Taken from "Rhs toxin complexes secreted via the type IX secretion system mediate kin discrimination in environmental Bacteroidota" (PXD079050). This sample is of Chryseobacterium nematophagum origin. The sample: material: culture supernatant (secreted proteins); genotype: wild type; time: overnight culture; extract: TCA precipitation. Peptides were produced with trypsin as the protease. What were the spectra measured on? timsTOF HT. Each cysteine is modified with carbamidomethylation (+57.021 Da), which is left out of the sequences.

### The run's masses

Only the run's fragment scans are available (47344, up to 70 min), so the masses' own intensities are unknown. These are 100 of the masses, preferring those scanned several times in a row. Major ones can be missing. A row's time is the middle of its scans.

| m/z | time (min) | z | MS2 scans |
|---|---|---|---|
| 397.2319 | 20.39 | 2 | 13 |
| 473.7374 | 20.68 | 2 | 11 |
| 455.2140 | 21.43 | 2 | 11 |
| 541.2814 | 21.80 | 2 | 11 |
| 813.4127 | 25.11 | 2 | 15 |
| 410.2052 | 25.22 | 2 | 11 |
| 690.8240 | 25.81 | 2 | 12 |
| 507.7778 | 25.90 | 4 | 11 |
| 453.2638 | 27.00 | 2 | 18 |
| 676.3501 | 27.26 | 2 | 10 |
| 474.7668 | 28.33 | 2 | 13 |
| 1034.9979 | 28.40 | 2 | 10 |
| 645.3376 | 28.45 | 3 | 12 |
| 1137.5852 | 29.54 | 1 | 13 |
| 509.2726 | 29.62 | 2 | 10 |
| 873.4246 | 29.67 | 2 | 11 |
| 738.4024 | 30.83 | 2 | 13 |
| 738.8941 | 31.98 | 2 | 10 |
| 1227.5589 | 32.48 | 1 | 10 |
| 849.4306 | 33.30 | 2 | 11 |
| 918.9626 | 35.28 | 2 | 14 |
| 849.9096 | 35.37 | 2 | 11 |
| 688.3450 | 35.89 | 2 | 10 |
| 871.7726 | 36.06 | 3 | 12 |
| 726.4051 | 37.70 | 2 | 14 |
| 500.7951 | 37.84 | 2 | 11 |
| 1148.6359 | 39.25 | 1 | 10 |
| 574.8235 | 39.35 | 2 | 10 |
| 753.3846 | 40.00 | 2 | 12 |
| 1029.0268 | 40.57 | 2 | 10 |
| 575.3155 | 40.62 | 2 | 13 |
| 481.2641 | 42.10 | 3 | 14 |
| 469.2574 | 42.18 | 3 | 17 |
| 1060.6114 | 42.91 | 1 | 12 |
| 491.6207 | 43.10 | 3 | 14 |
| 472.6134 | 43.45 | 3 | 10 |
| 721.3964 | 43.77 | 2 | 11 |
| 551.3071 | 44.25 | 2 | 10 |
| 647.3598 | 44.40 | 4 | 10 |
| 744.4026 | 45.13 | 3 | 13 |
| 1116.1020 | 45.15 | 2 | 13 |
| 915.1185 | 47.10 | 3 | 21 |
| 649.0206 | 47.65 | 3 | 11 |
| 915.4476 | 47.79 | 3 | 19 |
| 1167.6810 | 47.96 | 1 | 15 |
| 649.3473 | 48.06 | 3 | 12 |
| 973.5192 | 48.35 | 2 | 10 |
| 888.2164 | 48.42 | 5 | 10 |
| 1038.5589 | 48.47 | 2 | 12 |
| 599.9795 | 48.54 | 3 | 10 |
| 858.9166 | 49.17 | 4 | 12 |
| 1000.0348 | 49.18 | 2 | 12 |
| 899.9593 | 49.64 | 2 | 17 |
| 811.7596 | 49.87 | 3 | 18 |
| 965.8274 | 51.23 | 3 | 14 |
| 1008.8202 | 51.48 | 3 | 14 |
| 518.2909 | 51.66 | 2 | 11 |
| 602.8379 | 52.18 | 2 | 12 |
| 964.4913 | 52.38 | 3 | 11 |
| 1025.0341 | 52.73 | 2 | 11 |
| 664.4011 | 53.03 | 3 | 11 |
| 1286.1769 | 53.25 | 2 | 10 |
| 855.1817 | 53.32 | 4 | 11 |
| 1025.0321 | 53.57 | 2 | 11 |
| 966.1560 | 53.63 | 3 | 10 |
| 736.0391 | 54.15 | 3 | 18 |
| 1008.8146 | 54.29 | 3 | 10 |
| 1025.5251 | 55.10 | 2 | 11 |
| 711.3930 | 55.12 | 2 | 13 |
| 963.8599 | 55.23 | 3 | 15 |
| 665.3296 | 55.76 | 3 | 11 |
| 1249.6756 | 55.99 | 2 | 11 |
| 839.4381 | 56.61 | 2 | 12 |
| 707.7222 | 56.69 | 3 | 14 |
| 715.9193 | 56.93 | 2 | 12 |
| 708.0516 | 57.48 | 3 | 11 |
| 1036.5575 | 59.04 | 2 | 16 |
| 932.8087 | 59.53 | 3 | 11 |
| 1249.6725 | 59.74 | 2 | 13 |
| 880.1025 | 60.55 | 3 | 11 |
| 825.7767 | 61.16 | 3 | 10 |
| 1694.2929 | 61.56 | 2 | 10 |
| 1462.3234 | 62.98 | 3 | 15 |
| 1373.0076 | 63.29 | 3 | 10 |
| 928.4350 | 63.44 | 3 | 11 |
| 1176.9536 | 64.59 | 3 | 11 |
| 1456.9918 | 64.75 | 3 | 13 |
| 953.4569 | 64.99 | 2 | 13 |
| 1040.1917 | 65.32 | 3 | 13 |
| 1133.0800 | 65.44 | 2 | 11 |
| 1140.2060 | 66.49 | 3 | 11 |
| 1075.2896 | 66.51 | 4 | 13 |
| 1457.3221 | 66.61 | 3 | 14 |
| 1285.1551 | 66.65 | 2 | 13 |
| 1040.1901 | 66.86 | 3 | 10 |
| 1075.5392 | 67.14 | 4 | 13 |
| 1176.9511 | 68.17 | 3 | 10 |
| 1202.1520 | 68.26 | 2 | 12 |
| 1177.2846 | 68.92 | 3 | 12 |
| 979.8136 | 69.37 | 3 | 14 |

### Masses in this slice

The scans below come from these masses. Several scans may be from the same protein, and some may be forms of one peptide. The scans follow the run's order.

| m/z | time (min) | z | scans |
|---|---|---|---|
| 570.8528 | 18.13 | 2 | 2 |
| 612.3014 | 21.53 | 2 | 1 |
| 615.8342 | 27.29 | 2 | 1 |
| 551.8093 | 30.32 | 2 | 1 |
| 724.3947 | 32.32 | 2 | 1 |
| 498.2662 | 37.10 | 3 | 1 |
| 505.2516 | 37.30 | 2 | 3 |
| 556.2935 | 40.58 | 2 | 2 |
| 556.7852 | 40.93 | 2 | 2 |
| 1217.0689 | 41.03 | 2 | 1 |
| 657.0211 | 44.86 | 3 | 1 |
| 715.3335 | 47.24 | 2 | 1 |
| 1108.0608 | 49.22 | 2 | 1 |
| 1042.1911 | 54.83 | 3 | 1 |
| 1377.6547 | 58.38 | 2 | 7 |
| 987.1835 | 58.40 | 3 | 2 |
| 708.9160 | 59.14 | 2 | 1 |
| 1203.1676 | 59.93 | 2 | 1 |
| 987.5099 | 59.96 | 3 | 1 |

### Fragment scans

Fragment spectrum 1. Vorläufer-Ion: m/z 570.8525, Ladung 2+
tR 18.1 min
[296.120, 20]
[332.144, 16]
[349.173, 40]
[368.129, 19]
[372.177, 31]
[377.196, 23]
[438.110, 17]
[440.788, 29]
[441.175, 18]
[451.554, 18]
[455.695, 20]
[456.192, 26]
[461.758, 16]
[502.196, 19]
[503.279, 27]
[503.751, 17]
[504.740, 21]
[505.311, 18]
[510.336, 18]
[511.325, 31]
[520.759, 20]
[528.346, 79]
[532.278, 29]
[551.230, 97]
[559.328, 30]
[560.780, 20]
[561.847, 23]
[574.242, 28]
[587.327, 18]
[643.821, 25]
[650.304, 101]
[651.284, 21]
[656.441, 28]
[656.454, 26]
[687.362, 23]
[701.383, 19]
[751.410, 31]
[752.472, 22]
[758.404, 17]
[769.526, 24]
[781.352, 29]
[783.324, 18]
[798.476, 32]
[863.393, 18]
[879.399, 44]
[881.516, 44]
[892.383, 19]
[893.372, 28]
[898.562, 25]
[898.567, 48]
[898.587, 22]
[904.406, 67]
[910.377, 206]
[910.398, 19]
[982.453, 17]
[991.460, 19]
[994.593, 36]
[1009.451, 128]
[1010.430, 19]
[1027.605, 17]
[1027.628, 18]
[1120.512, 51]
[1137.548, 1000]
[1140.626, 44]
Annotation: b3 372.177; y8-H2O 2+ 440.788; y9-H2O 2+ 505.311; y5-NH3 511.325; y5 528.346; parent-H2O 2+ 561.847; y6 656.441; y7 769.526; b7 798.476; y8 898.567; b9 994.593; y9 1027.605
Best match: IEELKGKPVK
Conf.: 90%
Not ruled out: none close
Protein: TlpA family protein disulfide reductase (D1631_10530, A0A3M7TGV7)

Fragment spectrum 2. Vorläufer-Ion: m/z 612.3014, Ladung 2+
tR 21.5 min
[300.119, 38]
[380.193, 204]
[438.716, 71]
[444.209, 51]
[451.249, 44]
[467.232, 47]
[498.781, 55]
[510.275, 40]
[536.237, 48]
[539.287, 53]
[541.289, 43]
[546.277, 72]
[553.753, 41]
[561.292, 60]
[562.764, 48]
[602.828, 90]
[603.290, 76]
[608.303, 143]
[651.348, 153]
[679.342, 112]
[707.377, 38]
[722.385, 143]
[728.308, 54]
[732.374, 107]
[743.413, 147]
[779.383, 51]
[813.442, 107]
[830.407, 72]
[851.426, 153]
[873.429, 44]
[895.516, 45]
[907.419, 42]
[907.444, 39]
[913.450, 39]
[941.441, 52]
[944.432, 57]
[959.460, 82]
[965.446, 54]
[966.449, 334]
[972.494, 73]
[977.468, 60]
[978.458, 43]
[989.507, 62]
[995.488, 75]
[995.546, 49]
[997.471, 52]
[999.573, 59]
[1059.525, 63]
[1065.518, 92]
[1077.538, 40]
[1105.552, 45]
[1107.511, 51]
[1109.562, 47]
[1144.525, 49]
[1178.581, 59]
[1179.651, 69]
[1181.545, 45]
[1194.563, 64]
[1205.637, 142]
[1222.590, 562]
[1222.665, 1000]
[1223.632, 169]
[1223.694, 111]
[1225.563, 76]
Annotation: no assignments
Best match: no reliable match

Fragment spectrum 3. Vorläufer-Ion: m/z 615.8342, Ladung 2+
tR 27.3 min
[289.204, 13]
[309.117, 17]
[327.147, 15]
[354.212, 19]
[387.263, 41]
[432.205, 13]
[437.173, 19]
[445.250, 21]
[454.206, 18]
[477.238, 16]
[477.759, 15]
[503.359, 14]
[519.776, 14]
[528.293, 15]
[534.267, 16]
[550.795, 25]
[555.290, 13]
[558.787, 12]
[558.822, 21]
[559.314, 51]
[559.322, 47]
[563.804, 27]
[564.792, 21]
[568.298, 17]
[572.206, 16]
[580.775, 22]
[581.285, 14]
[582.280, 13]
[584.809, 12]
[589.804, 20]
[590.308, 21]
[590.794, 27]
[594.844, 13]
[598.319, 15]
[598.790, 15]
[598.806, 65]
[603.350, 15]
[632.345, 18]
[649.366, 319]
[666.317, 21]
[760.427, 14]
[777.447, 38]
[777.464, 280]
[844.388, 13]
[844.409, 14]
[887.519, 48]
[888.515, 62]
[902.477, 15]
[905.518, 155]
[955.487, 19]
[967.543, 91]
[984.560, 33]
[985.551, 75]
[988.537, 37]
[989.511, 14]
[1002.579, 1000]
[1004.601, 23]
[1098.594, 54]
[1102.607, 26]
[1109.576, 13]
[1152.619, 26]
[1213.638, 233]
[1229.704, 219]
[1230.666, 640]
Annotation: b3-NH3 309.117; internal-PQK 354.212; b4-NH3 437.173; b4 454.206; b9-H2O 2+ 519.776; y9 2+ 558.822; y5-NH3 632.345; y5 649.366; y6-NH3 760.427; y6 777.464; b7 844.388; y7-H2O 887.519; y7 905.518; y8-H2O 984.560; y8-NH3 985.551; y8 1002.579; y9-H2O 1098.594; parent 1230.666
Best match: NNPQKFDVLR
Conf.: 99%
Not ruled out: none close
Protein: Gliding motility protein (D1632_17910, A0A3M7L619)

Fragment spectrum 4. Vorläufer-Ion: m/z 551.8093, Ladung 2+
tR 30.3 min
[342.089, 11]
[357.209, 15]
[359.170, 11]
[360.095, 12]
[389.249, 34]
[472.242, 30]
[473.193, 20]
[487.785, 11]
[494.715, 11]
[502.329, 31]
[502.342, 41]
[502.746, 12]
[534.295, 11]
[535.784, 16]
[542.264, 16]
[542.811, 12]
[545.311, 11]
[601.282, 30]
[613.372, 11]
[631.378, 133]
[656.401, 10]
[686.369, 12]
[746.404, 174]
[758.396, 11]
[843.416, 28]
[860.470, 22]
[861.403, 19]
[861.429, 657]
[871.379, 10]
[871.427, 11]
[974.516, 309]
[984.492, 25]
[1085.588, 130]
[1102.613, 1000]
Annotation: no assignments
Best match: unassigned

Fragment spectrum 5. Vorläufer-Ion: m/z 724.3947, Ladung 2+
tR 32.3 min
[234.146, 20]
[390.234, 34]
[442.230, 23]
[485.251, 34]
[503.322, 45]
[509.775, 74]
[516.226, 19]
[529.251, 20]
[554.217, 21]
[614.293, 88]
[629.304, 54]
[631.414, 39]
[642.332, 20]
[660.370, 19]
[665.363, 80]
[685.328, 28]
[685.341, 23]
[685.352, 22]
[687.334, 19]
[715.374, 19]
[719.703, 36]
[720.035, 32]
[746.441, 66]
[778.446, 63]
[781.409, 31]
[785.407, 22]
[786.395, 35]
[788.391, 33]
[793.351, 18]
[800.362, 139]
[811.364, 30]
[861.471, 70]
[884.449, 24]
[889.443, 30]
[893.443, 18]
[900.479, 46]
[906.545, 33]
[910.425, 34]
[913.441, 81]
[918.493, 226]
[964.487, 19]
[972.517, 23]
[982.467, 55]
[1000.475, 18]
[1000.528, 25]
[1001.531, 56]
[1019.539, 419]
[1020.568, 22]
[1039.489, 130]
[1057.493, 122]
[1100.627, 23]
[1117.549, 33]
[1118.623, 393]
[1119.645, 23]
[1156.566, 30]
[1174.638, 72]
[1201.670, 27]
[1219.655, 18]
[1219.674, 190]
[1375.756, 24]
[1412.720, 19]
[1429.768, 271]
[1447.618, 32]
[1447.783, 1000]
Annotation: b12-H2O 2+ 642.332; y6 665.363; y7 778.446; y8 906.545; b10 1117.549; y10 1118.623; y11-H2O 1201.670; y11 1219.674; parent 1447.783
Best match: EVTPDKIGNYLAK
Conf.: 99%
Not ruled out: none close
Protein: TlpA family protein disulfide reductase (D1631_10530, A0A3M7TGV7)

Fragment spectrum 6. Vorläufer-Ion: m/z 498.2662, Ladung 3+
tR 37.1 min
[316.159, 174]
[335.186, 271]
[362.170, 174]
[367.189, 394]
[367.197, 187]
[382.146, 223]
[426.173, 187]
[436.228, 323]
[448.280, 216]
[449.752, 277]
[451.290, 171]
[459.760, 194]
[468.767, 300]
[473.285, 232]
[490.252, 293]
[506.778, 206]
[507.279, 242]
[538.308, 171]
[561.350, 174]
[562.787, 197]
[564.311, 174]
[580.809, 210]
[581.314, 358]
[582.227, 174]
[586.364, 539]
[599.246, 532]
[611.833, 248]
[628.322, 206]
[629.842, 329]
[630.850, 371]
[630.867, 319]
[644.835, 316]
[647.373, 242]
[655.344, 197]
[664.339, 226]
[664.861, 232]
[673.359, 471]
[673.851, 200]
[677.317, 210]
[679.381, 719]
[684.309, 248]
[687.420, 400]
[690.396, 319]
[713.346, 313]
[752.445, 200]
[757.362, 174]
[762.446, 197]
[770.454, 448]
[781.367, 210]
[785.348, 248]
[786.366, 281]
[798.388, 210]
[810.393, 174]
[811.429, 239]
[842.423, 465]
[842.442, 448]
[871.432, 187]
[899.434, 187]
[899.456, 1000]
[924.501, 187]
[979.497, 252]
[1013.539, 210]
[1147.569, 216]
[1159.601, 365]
Annotation: y3 335.186; y4 448.280; y8 2+ 449.752; y9 2+ 506.778; y9 2+ isotope 507.279; y5 561.350; y11 2+ 629.842; y12 2+ 673.359; b12 2+ 673.851; y6 690.396; b7-NH3 786.366; y10 1159.601
Best match: FSVFNHAEIITSK
Conf.: 99%
Not ruled out: none close
Protein: Gliding motility protein (D1632_17910, A0A3M7L619)

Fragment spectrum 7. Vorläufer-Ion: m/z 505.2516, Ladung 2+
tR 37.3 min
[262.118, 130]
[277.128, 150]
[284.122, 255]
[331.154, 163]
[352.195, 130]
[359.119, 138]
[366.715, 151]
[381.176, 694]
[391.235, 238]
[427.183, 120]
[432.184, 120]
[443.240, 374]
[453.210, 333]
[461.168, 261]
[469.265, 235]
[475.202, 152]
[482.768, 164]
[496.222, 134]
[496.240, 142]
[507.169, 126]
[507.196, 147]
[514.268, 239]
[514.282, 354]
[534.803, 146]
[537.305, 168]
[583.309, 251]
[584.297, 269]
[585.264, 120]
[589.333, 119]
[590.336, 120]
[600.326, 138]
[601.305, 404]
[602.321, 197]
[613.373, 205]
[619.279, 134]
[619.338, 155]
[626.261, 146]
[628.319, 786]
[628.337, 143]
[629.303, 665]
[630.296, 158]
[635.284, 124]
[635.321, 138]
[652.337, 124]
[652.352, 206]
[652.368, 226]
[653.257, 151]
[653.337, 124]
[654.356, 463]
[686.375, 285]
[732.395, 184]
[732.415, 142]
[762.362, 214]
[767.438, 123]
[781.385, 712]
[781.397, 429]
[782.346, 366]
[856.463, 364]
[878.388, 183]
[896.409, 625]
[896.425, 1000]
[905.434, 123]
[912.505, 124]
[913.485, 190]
Annotation: y3 391.235; parent-H2O 2+ 496.240; b5 619.279; y5-NH3 635.321; y5 652.352; y6 781.385; y7-H2O 878.388; y7 896.409
Best match: LDENFFPK
Conf.: 90%
Not ruled out: none close
Protein: TlpA family protein disulfide reductase (D1631_10530, A0A3M7TGV7)

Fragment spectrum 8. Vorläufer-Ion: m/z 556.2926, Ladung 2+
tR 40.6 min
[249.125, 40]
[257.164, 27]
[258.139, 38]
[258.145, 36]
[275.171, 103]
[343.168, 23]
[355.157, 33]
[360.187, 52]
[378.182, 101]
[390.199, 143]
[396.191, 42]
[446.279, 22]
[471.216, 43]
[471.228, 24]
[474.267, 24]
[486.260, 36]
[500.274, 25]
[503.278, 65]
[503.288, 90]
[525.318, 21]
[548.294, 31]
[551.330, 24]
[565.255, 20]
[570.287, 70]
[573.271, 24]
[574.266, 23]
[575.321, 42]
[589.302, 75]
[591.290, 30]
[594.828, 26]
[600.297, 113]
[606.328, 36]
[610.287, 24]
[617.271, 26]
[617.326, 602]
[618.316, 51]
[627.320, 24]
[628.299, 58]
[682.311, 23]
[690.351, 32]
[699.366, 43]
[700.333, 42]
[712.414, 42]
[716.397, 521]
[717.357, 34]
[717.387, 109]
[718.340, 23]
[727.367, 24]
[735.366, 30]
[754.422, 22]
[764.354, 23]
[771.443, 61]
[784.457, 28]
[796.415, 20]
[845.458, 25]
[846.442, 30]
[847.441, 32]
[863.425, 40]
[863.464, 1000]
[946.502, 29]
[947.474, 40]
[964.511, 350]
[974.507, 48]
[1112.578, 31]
Annotation: b2 249.125; y2-NH3 258.145; y2 275.171; b3-H2O 378.182; y3 390.199; b3 396.191; y4-NH3 486.260; y4 503.278; b5-H2O 591.290; y5-NH3 600.297; y5 617.326; y6-NH3 699.366; y6 716.397; y7-H2O 845.458; y7-NH3 846.442; y7-NH3 isotope 847.441; y7 863.464; y8-H2O 946.502; b8-H2O 947.474; y8 964.511
Best match: FTFVNLDQK
Conf.: 99%
Not ruled out: none close
Protein: TlpA family protein disulfide reductase (D1631_10530, A0A3M7TGV7)

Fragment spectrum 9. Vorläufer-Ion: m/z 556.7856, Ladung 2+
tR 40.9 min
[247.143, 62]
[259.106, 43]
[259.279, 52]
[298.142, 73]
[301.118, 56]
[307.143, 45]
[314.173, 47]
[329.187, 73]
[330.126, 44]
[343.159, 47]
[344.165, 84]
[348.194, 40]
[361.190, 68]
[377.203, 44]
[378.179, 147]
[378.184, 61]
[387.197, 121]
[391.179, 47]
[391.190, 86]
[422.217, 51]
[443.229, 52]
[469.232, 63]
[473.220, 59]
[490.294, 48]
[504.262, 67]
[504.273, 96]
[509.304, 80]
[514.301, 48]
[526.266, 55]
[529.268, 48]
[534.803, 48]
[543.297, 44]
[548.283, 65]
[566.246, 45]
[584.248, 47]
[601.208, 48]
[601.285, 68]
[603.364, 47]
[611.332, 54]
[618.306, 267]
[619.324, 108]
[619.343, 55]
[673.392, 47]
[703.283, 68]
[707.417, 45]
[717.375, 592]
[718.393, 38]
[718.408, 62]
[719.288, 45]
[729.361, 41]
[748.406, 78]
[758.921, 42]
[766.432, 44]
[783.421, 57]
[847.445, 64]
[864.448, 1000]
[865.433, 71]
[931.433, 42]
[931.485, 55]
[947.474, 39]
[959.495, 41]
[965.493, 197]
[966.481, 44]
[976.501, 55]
Against scan 8, this peptide measures about 0.99 Da heavier. Shifted by that mass: that scan's y3 to 391.179, y4 to 504.262, y5 to 618.306, y6 to 717.375, y7 to 864.448.
Annotation: internal-FV 247.143; internal-NLD 343.159; b3-H2O 378.179; y3 391.179; y4 504.262; y5-NH3 601.285; y5 618.306; y6 717.375; y7 864.448; y8-H2O 947.474; y8 965.493
Best match: FTFVNLDQ[Deamidated]K
Conf.: 98%
Not ruled out: none close
Protein: TlpA family protein disulfide reductase (D1631_10530, A0A3M7TGV7)

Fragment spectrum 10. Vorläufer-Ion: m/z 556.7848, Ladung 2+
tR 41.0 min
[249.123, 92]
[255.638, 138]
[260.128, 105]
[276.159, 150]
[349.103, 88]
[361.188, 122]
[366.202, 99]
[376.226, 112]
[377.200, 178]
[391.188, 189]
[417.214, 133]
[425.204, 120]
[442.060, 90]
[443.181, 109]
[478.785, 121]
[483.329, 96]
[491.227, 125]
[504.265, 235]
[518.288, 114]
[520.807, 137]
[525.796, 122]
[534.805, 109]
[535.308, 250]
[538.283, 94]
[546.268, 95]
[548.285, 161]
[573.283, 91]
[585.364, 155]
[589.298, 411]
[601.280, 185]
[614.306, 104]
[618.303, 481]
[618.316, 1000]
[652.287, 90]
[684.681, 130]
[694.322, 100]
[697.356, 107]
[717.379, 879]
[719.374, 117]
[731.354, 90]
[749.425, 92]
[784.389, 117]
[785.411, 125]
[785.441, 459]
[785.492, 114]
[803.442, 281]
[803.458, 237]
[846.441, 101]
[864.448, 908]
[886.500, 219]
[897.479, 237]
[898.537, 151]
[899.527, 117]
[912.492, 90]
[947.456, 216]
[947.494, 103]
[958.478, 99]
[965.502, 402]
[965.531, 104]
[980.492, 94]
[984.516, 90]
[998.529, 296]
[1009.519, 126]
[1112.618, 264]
The same precursor as scan 9 and at about the same time. Shared peaks include that scan's y3, y4, y5, y6, y7 and y8.
Annotation: b2 249.123; y2 276.159; internal-FVN 361.188; y3 391.188; y4 504.265; parent-NH3 2+ 548.285; y5-NH3 601.280; y5 618.316; y6 717.379; y7-H2O 846.441; y7 864.448; y8-H2O 947.494; y8 965.502
Best match: FTFVNLDQ[Deamidated]K
Conf.: 99%
Not ruled out: none close
Protein: TlpA family protein disulfide reductase (D1631_10530, A0A3M7TGV7)

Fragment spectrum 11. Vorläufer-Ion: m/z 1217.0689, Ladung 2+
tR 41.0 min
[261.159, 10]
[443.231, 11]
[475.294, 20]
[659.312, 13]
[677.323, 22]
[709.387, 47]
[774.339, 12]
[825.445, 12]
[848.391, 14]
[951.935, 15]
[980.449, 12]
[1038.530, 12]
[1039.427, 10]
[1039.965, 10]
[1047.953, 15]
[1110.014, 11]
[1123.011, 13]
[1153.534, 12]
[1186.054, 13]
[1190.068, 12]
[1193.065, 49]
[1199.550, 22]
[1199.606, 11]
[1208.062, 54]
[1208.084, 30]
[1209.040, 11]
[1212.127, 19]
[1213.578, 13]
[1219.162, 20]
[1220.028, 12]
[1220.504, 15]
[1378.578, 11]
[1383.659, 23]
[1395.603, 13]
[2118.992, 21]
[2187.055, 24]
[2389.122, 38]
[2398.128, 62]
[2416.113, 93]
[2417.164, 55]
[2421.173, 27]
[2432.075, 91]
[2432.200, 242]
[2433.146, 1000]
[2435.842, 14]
Annotation: y2 261.159; b4 443.231; y4 475.294; b6-H2O 659.312; b6 677.323; y6 709.387; b7-NH3 774.339; b8 848.391; y9 1038.530; parent-H2O 2+ 1208.062; b14-NH3 1378.578; y13 1383.659; b14 1395.603; y20 2118.992; parent 2433.146
Best match: NTVQFSNGTTGSSNPTMSFTLNK
Conf.: 90%
Not ruled out: none close
Protein: Gliding motility protein (D1632_17910, A0A3M7L619)

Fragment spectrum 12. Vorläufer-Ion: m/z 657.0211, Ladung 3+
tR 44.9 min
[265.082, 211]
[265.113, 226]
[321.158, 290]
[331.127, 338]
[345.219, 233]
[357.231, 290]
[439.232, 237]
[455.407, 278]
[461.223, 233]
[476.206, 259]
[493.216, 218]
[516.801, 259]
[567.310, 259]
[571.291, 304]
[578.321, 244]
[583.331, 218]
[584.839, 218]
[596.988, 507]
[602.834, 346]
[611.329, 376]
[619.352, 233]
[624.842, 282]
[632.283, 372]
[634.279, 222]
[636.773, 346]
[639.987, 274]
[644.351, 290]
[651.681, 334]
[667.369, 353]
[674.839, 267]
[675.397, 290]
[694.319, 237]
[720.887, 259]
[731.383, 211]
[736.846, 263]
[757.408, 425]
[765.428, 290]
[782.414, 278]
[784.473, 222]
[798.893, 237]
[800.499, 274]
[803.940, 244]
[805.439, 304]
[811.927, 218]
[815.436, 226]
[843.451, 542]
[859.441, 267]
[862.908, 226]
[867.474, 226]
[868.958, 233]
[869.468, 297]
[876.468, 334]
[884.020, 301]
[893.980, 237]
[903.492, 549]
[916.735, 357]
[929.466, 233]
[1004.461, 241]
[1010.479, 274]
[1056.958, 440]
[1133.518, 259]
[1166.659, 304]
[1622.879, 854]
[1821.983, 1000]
Annotation: b4 476.206; y10 2+ 583.331; y12 2+ 675.397; y7 800.499; y15 2+ 811.927; y16-NH3 2+ 867.474; y15 1622.879; y17 1821.983
Best match: FAQESGLADHIILLDAQK
Conf.: 90%
Not ruled out: none close
Protein: TlpA family protein disulfide reductase (D1631_10530, A0A3M7TGV7)

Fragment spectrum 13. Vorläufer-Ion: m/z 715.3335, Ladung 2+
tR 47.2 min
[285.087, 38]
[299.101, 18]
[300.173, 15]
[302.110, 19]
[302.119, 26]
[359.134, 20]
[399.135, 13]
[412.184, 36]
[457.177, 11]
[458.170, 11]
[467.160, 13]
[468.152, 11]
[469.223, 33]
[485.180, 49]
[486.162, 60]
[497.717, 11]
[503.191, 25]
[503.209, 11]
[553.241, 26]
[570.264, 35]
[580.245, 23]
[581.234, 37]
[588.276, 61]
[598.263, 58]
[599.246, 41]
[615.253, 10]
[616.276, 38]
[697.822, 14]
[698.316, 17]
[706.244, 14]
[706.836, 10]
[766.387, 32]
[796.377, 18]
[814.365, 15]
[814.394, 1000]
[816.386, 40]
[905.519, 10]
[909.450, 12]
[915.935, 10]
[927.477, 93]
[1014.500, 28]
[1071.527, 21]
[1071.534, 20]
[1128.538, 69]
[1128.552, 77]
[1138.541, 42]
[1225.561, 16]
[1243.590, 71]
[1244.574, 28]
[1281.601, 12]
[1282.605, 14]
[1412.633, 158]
Annotation: b2 302.110; b3 359.134; internal-FTY 412.184; y3 469.223; b5-H2O 485.180; b5 503.191; y4-NH3 553.241; y4 570.264; a6 588.276; b6-H2O 598.263; b6 616.276; y6-H2O 796.377; y6 814.394; y7-H2O 909.450; y7 927.477; y8 1014.500; y9 1071.527; y10 1128.552; y11-H2O 1225.561; y11 1243.590
Best match: WDGGSIPFTYMR
Conf.: 99%
Not ruled out: none close
Protein: TlpA family protein disulfide reductase (D1631_10530, A0A3M7TGV7)

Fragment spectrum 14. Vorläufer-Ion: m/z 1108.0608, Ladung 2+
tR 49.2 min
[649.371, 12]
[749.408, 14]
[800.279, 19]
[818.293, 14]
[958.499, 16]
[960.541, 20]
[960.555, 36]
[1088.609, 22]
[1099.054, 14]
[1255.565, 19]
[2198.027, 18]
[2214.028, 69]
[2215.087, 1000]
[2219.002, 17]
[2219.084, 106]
Annotation: y6 649.371; b8-H2O 800.279; b8 818.293; y9 960.555; y10 1088.609; parent-H2O 2+ 1099.054; b12 1255.565
Best match: VDSPDGCSPVIQPLTFNIGAK
Conf.: 60%
Not ruled out: none close
Protein: Gliding motility protein (D1632_17910, A0A3M7L619), if the peptide is right

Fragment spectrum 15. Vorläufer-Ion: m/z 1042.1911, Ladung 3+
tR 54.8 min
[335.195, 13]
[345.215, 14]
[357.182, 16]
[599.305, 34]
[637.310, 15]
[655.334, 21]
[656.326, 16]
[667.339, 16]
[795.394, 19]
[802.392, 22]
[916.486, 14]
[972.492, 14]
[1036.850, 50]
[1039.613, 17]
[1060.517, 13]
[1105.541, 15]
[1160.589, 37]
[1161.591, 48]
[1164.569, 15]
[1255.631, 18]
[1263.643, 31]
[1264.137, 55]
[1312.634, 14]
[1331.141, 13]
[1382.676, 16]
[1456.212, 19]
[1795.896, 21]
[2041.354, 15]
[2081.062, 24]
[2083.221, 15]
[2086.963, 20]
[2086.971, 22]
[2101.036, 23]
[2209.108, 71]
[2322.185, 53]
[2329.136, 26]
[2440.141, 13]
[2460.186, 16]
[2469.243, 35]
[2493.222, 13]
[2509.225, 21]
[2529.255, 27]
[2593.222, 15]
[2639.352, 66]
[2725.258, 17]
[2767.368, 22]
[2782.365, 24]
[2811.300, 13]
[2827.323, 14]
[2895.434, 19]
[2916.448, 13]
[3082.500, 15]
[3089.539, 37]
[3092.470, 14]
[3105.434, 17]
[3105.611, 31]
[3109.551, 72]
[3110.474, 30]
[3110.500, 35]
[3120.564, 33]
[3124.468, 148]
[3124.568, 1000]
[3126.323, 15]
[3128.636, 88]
Annotation: y3 345.215; b3 357.182; b5 599.305; b6 656.326; b8 916.486; y10 1039.613; y21 2+ 1161.591; y23 2+ 1263.643; y23 2+ isotope 1264.137; y20 2209.108; y21 2322.185; b22 2440.141; y22 2469.243; y23-NH3 2509.225; y24 2639.352; parent 3124.568
Best match: QIN[Deamidated]ELGFINENFVHSNNNPSGILNIPTK
Conf.: 45%
Not ruled out: Q[Deamidated]INELGFINENFVHSNNNPSGILNIPTK (40%)
Protein: Gliding motility protein (D1632_17910, A0A3M7L619)

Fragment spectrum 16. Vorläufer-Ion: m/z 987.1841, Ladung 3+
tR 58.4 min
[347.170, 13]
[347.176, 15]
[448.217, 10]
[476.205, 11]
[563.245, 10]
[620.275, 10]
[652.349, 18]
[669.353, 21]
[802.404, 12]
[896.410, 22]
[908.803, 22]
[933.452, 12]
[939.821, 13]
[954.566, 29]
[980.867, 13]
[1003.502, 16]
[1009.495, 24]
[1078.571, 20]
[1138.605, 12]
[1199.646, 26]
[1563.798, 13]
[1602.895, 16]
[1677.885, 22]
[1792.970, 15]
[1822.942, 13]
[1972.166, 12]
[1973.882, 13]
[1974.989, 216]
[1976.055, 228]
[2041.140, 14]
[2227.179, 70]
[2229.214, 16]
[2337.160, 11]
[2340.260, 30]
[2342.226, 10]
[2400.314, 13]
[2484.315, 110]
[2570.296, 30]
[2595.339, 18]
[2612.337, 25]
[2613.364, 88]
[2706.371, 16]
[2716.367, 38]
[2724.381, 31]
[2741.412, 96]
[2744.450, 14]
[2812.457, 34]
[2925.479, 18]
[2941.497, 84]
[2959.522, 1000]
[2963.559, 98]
Compared with scan 12, the neutral mass is about 990.49 Da heavier. Shifted by that mass, divided by the ion's charge: that scan's y10 2+ to 1078.571 (y18 2+ here), y15 to 2613.364 (y23 here), y17 to 2812.457 (y25 here).
Annotation: b3 347.170; b5 563.245; b6 620.275; y5 652.349; y7 896.410; y8 1009.495; y18 2+ 1078.571; y14 1677.885; b17 1822.942; y17 2041.140; y19 2227.179; y20 2340.260; y22 2484.315; y23-H2O 2595.339; y23 2613.364; b24 2716.367; y24-NH3 2724.381; y24 2741.412; y25 2812.457; parent 2959.522
Best match: FAQESGLADHIILLDAQKLDENFFPK
Conf.: 99%
Not ruled out: none close
Protein: TlpA family protein disulfide reductase (D1631_10530, A0A3M7TGV7)

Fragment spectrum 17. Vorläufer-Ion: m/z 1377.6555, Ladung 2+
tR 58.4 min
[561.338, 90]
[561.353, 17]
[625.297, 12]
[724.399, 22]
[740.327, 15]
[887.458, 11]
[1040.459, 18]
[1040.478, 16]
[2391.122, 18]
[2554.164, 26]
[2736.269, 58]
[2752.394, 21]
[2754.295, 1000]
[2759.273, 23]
Annotation: no assignments
Best match: none found

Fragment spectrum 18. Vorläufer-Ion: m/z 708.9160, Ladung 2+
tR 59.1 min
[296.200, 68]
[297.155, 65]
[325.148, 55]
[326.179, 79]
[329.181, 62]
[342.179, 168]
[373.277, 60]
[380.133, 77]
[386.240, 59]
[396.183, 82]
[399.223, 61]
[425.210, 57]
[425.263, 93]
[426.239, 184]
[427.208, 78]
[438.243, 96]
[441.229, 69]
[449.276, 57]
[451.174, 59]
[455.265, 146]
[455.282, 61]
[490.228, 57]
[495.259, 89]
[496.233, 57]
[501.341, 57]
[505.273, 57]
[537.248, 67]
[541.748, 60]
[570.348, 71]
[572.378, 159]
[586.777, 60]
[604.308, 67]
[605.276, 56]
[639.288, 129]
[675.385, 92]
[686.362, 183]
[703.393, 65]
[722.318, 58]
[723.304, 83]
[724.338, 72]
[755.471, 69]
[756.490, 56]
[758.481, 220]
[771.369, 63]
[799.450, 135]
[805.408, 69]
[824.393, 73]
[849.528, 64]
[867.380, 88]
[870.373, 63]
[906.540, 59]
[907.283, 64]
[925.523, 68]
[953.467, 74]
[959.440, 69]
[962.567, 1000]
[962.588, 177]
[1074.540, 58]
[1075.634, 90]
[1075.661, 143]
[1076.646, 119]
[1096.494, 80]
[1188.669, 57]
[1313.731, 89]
Annotation: b3-NH3 325.148; b3 342.179; y3 373.277; b4-NH3 438.243; b4 455.265; b5-NH3 495.259; y4 501.341; y5 572.378; y7 758.481; y9 962.567; y10 1075.661
Best match: NNLLGFSVAQILK
Conf.: 99%
Not ruled out: none close
Protein: Arginine--tRNA ligase (argS, A0A3M7TKI0)

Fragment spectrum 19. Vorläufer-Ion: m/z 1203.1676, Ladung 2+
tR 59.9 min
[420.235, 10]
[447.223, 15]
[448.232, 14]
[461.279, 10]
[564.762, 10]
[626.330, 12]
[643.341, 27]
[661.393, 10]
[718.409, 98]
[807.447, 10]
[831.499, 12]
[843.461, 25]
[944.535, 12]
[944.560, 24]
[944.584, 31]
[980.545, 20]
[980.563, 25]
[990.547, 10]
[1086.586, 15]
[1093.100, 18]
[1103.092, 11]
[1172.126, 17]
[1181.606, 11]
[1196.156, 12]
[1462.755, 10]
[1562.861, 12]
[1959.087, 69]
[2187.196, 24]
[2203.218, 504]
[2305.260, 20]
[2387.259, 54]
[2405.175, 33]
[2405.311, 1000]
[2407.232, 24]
Annotation: b4 447.223; y4 461.279; b6 643.341; y6 661.393; y7 718.409; y8 831.499; b8 843.461; y9 944.584; y20-H2O 2+ 1093.100; y14 1562.861; y18 1959.087; y20 2203.218; parent 2405.311
Best match: TTPFPVSIYNNNILIGTVNISK
Conf.: 90%
Not ruled out: none close
Protein: Gliding motility protein (D1632_17910, A0A3M7L619)

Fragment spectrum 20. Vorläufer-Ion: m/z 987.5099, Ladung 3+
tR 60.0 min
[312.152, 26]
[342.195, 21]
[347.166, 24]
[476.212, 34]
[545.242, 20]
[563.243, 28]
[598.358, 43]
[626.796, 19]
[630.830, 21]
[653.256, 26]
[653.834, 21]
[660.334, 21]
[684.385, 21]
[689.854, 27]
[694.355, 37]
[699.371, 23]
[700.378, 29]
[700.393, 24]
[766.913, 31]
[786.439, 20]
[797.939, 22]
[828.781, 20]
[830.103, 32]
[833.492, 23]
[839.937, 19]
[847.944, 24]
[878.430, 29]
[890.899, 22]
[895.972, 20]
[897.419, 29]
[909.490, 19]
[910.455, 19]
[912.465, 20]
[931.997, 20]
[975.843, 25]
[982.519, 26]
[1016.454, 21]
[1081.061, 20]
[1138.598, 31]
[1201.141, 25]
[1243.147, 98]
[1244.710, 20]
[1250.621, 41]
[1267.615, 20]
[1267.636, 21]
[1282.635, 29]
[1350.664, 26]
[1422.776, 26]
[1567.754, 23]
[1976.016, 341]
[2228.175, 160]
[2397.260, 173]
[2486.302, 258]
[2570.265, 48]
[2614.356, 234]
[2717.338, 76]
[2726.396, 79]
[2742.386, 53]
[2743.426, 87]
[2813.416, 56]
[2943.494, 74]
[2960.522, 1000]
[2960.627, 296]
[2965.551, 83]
Compared with scan 16, the neutral mass is about 0.98 Da heavier. Recurring here: that scan's b3 and b5. Shifted by that mass: scan 16's b24 to 2717.338, y19 to 2228.175, y23 to 2614.356, y24 to 2742.386, y25 to 2813.416.
Annotation: b3 347.166; b4 476.212; b5-H2O 545.242; b5 563.243; y11-H2O 2+ 660.334; b13-NH3 2+ 689.854; y14 2+ 839.937; b16 2+ 847.944; b17 2+ 912.465; y22 2+ 1243.147; b12 1282.635; b24-NH3 2+ 1350.664; y19 2228.175; b23 2570.265; y23 2614.356; b24 2717.338; y24 2742.386; y25 2813.416
Best match: FAQESGLADHIILLDAQ[Deamidated]KLDENFFPK
Conf.: 60%
Not ruled out: FAQESGLADHIILLDAQKLDEN[Deamidated]FFPK (20%)
Protein: TlpA family protein disulfide reductase (D1631_10530, A0A3M7TGV7), if the peptide is right

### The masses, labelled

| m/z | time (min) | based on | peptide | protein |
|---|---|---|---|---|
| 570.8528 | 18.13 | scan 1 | IEELKGKPVK | TlpA family protein disulfide reductase (A0A3M7TGV7) |
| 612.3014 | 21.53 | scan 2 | not assigned | - |
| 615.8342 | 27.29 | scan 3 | NNPQKFDVLR | Gliding motility protein (A0A3M7L619) |
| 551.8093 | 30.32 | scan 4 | not assigned | - |
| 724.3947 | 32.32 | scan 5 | EVTPDKIGNYLAK | TlpA family protein disulfide reductase (A0A3M7TGV7) |
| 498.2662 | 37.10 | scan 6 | FSVFNHAEIITSK | Gliding motility protein (A0A3M7L619) |
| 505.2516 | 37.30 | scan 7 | LDENFFPK | TlpA family protein disulfide reductase (A0A3M7TGV7) |
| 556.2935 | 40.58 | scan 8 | FTFVNLDQK | TlpA family protein disulfide reductase (A0A3M7TGV7) |
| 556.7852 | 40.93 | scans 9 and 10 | FTFVNLDQ[Deamidated]K | TlpA family protein disulfide reductase (A0A3M7TGV7) |
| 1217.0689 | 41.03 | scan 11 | NTVQFSNGTTGSSNPTMSFTLNK | Gliding motility protein (A0A3M7L619) |
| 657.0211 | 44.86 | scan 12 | FAQESGLADHIILLDAQK | TlpA family protein disulfide reductase (A0A3M7TGV7) |
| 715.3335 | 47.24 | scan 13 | WDGGSIPFTYMR | TlpA family protein disulfide reductase (A0A3M7TGV7) |
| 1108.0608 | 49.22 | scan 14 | VDSPDGCSPVIQPLTFNIGAK (uncertain) | Gliding motility protein (A0A3M7L619), if the peptide is right |
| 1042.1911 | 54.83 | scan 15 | QIN[Deamidated]ELGFINENFVHSNNNPSGILNIPTK (site uncertain) | Gliding motility protein (A0A3M7L619) |
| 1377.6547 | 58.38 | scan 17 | not assigned | - |
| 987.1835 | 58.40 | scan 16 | FAQESGLADHIILLDAQKLDENFFPK | TlpA family protein disulfide reductase (A0A3M7TGV7) |
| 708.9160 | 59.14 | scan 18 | NNLLGFSVAQILK | argS |
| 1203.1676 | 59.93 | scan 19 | TTPFPVSIYNNNILIGTVNISK | Gliding motility protein (A0A3M7L619) |
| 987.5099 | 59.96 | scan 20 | FAQESGLADHIILLDAQ[Deamidated]KLDENFFPK (uncertain) | TlpA family protein disulfide reductase (A0A3M7TGV7), if the peptide is right |

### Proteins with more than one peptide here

- Scans 1, 5, 7, 8, 9, 10, 12, 13 and 16: 7 peptides of TlpA family protein disulfide reductase (D1631_10530, A0A3M7TGV7). These scans cover residues 50-62, 91-109, 119-144 and 149-160 of its 186 residues. Scan 20 may belong here too.
- Scans 3, 6, 11, 15 and 19: 5 peptides of Gliding motility protein (D1632_17910, A0A3M7L619). These scans cover residues 50-81, 114-126, 171-193 and 363-390 of its 1132 residues. Scan 14 may belong here too.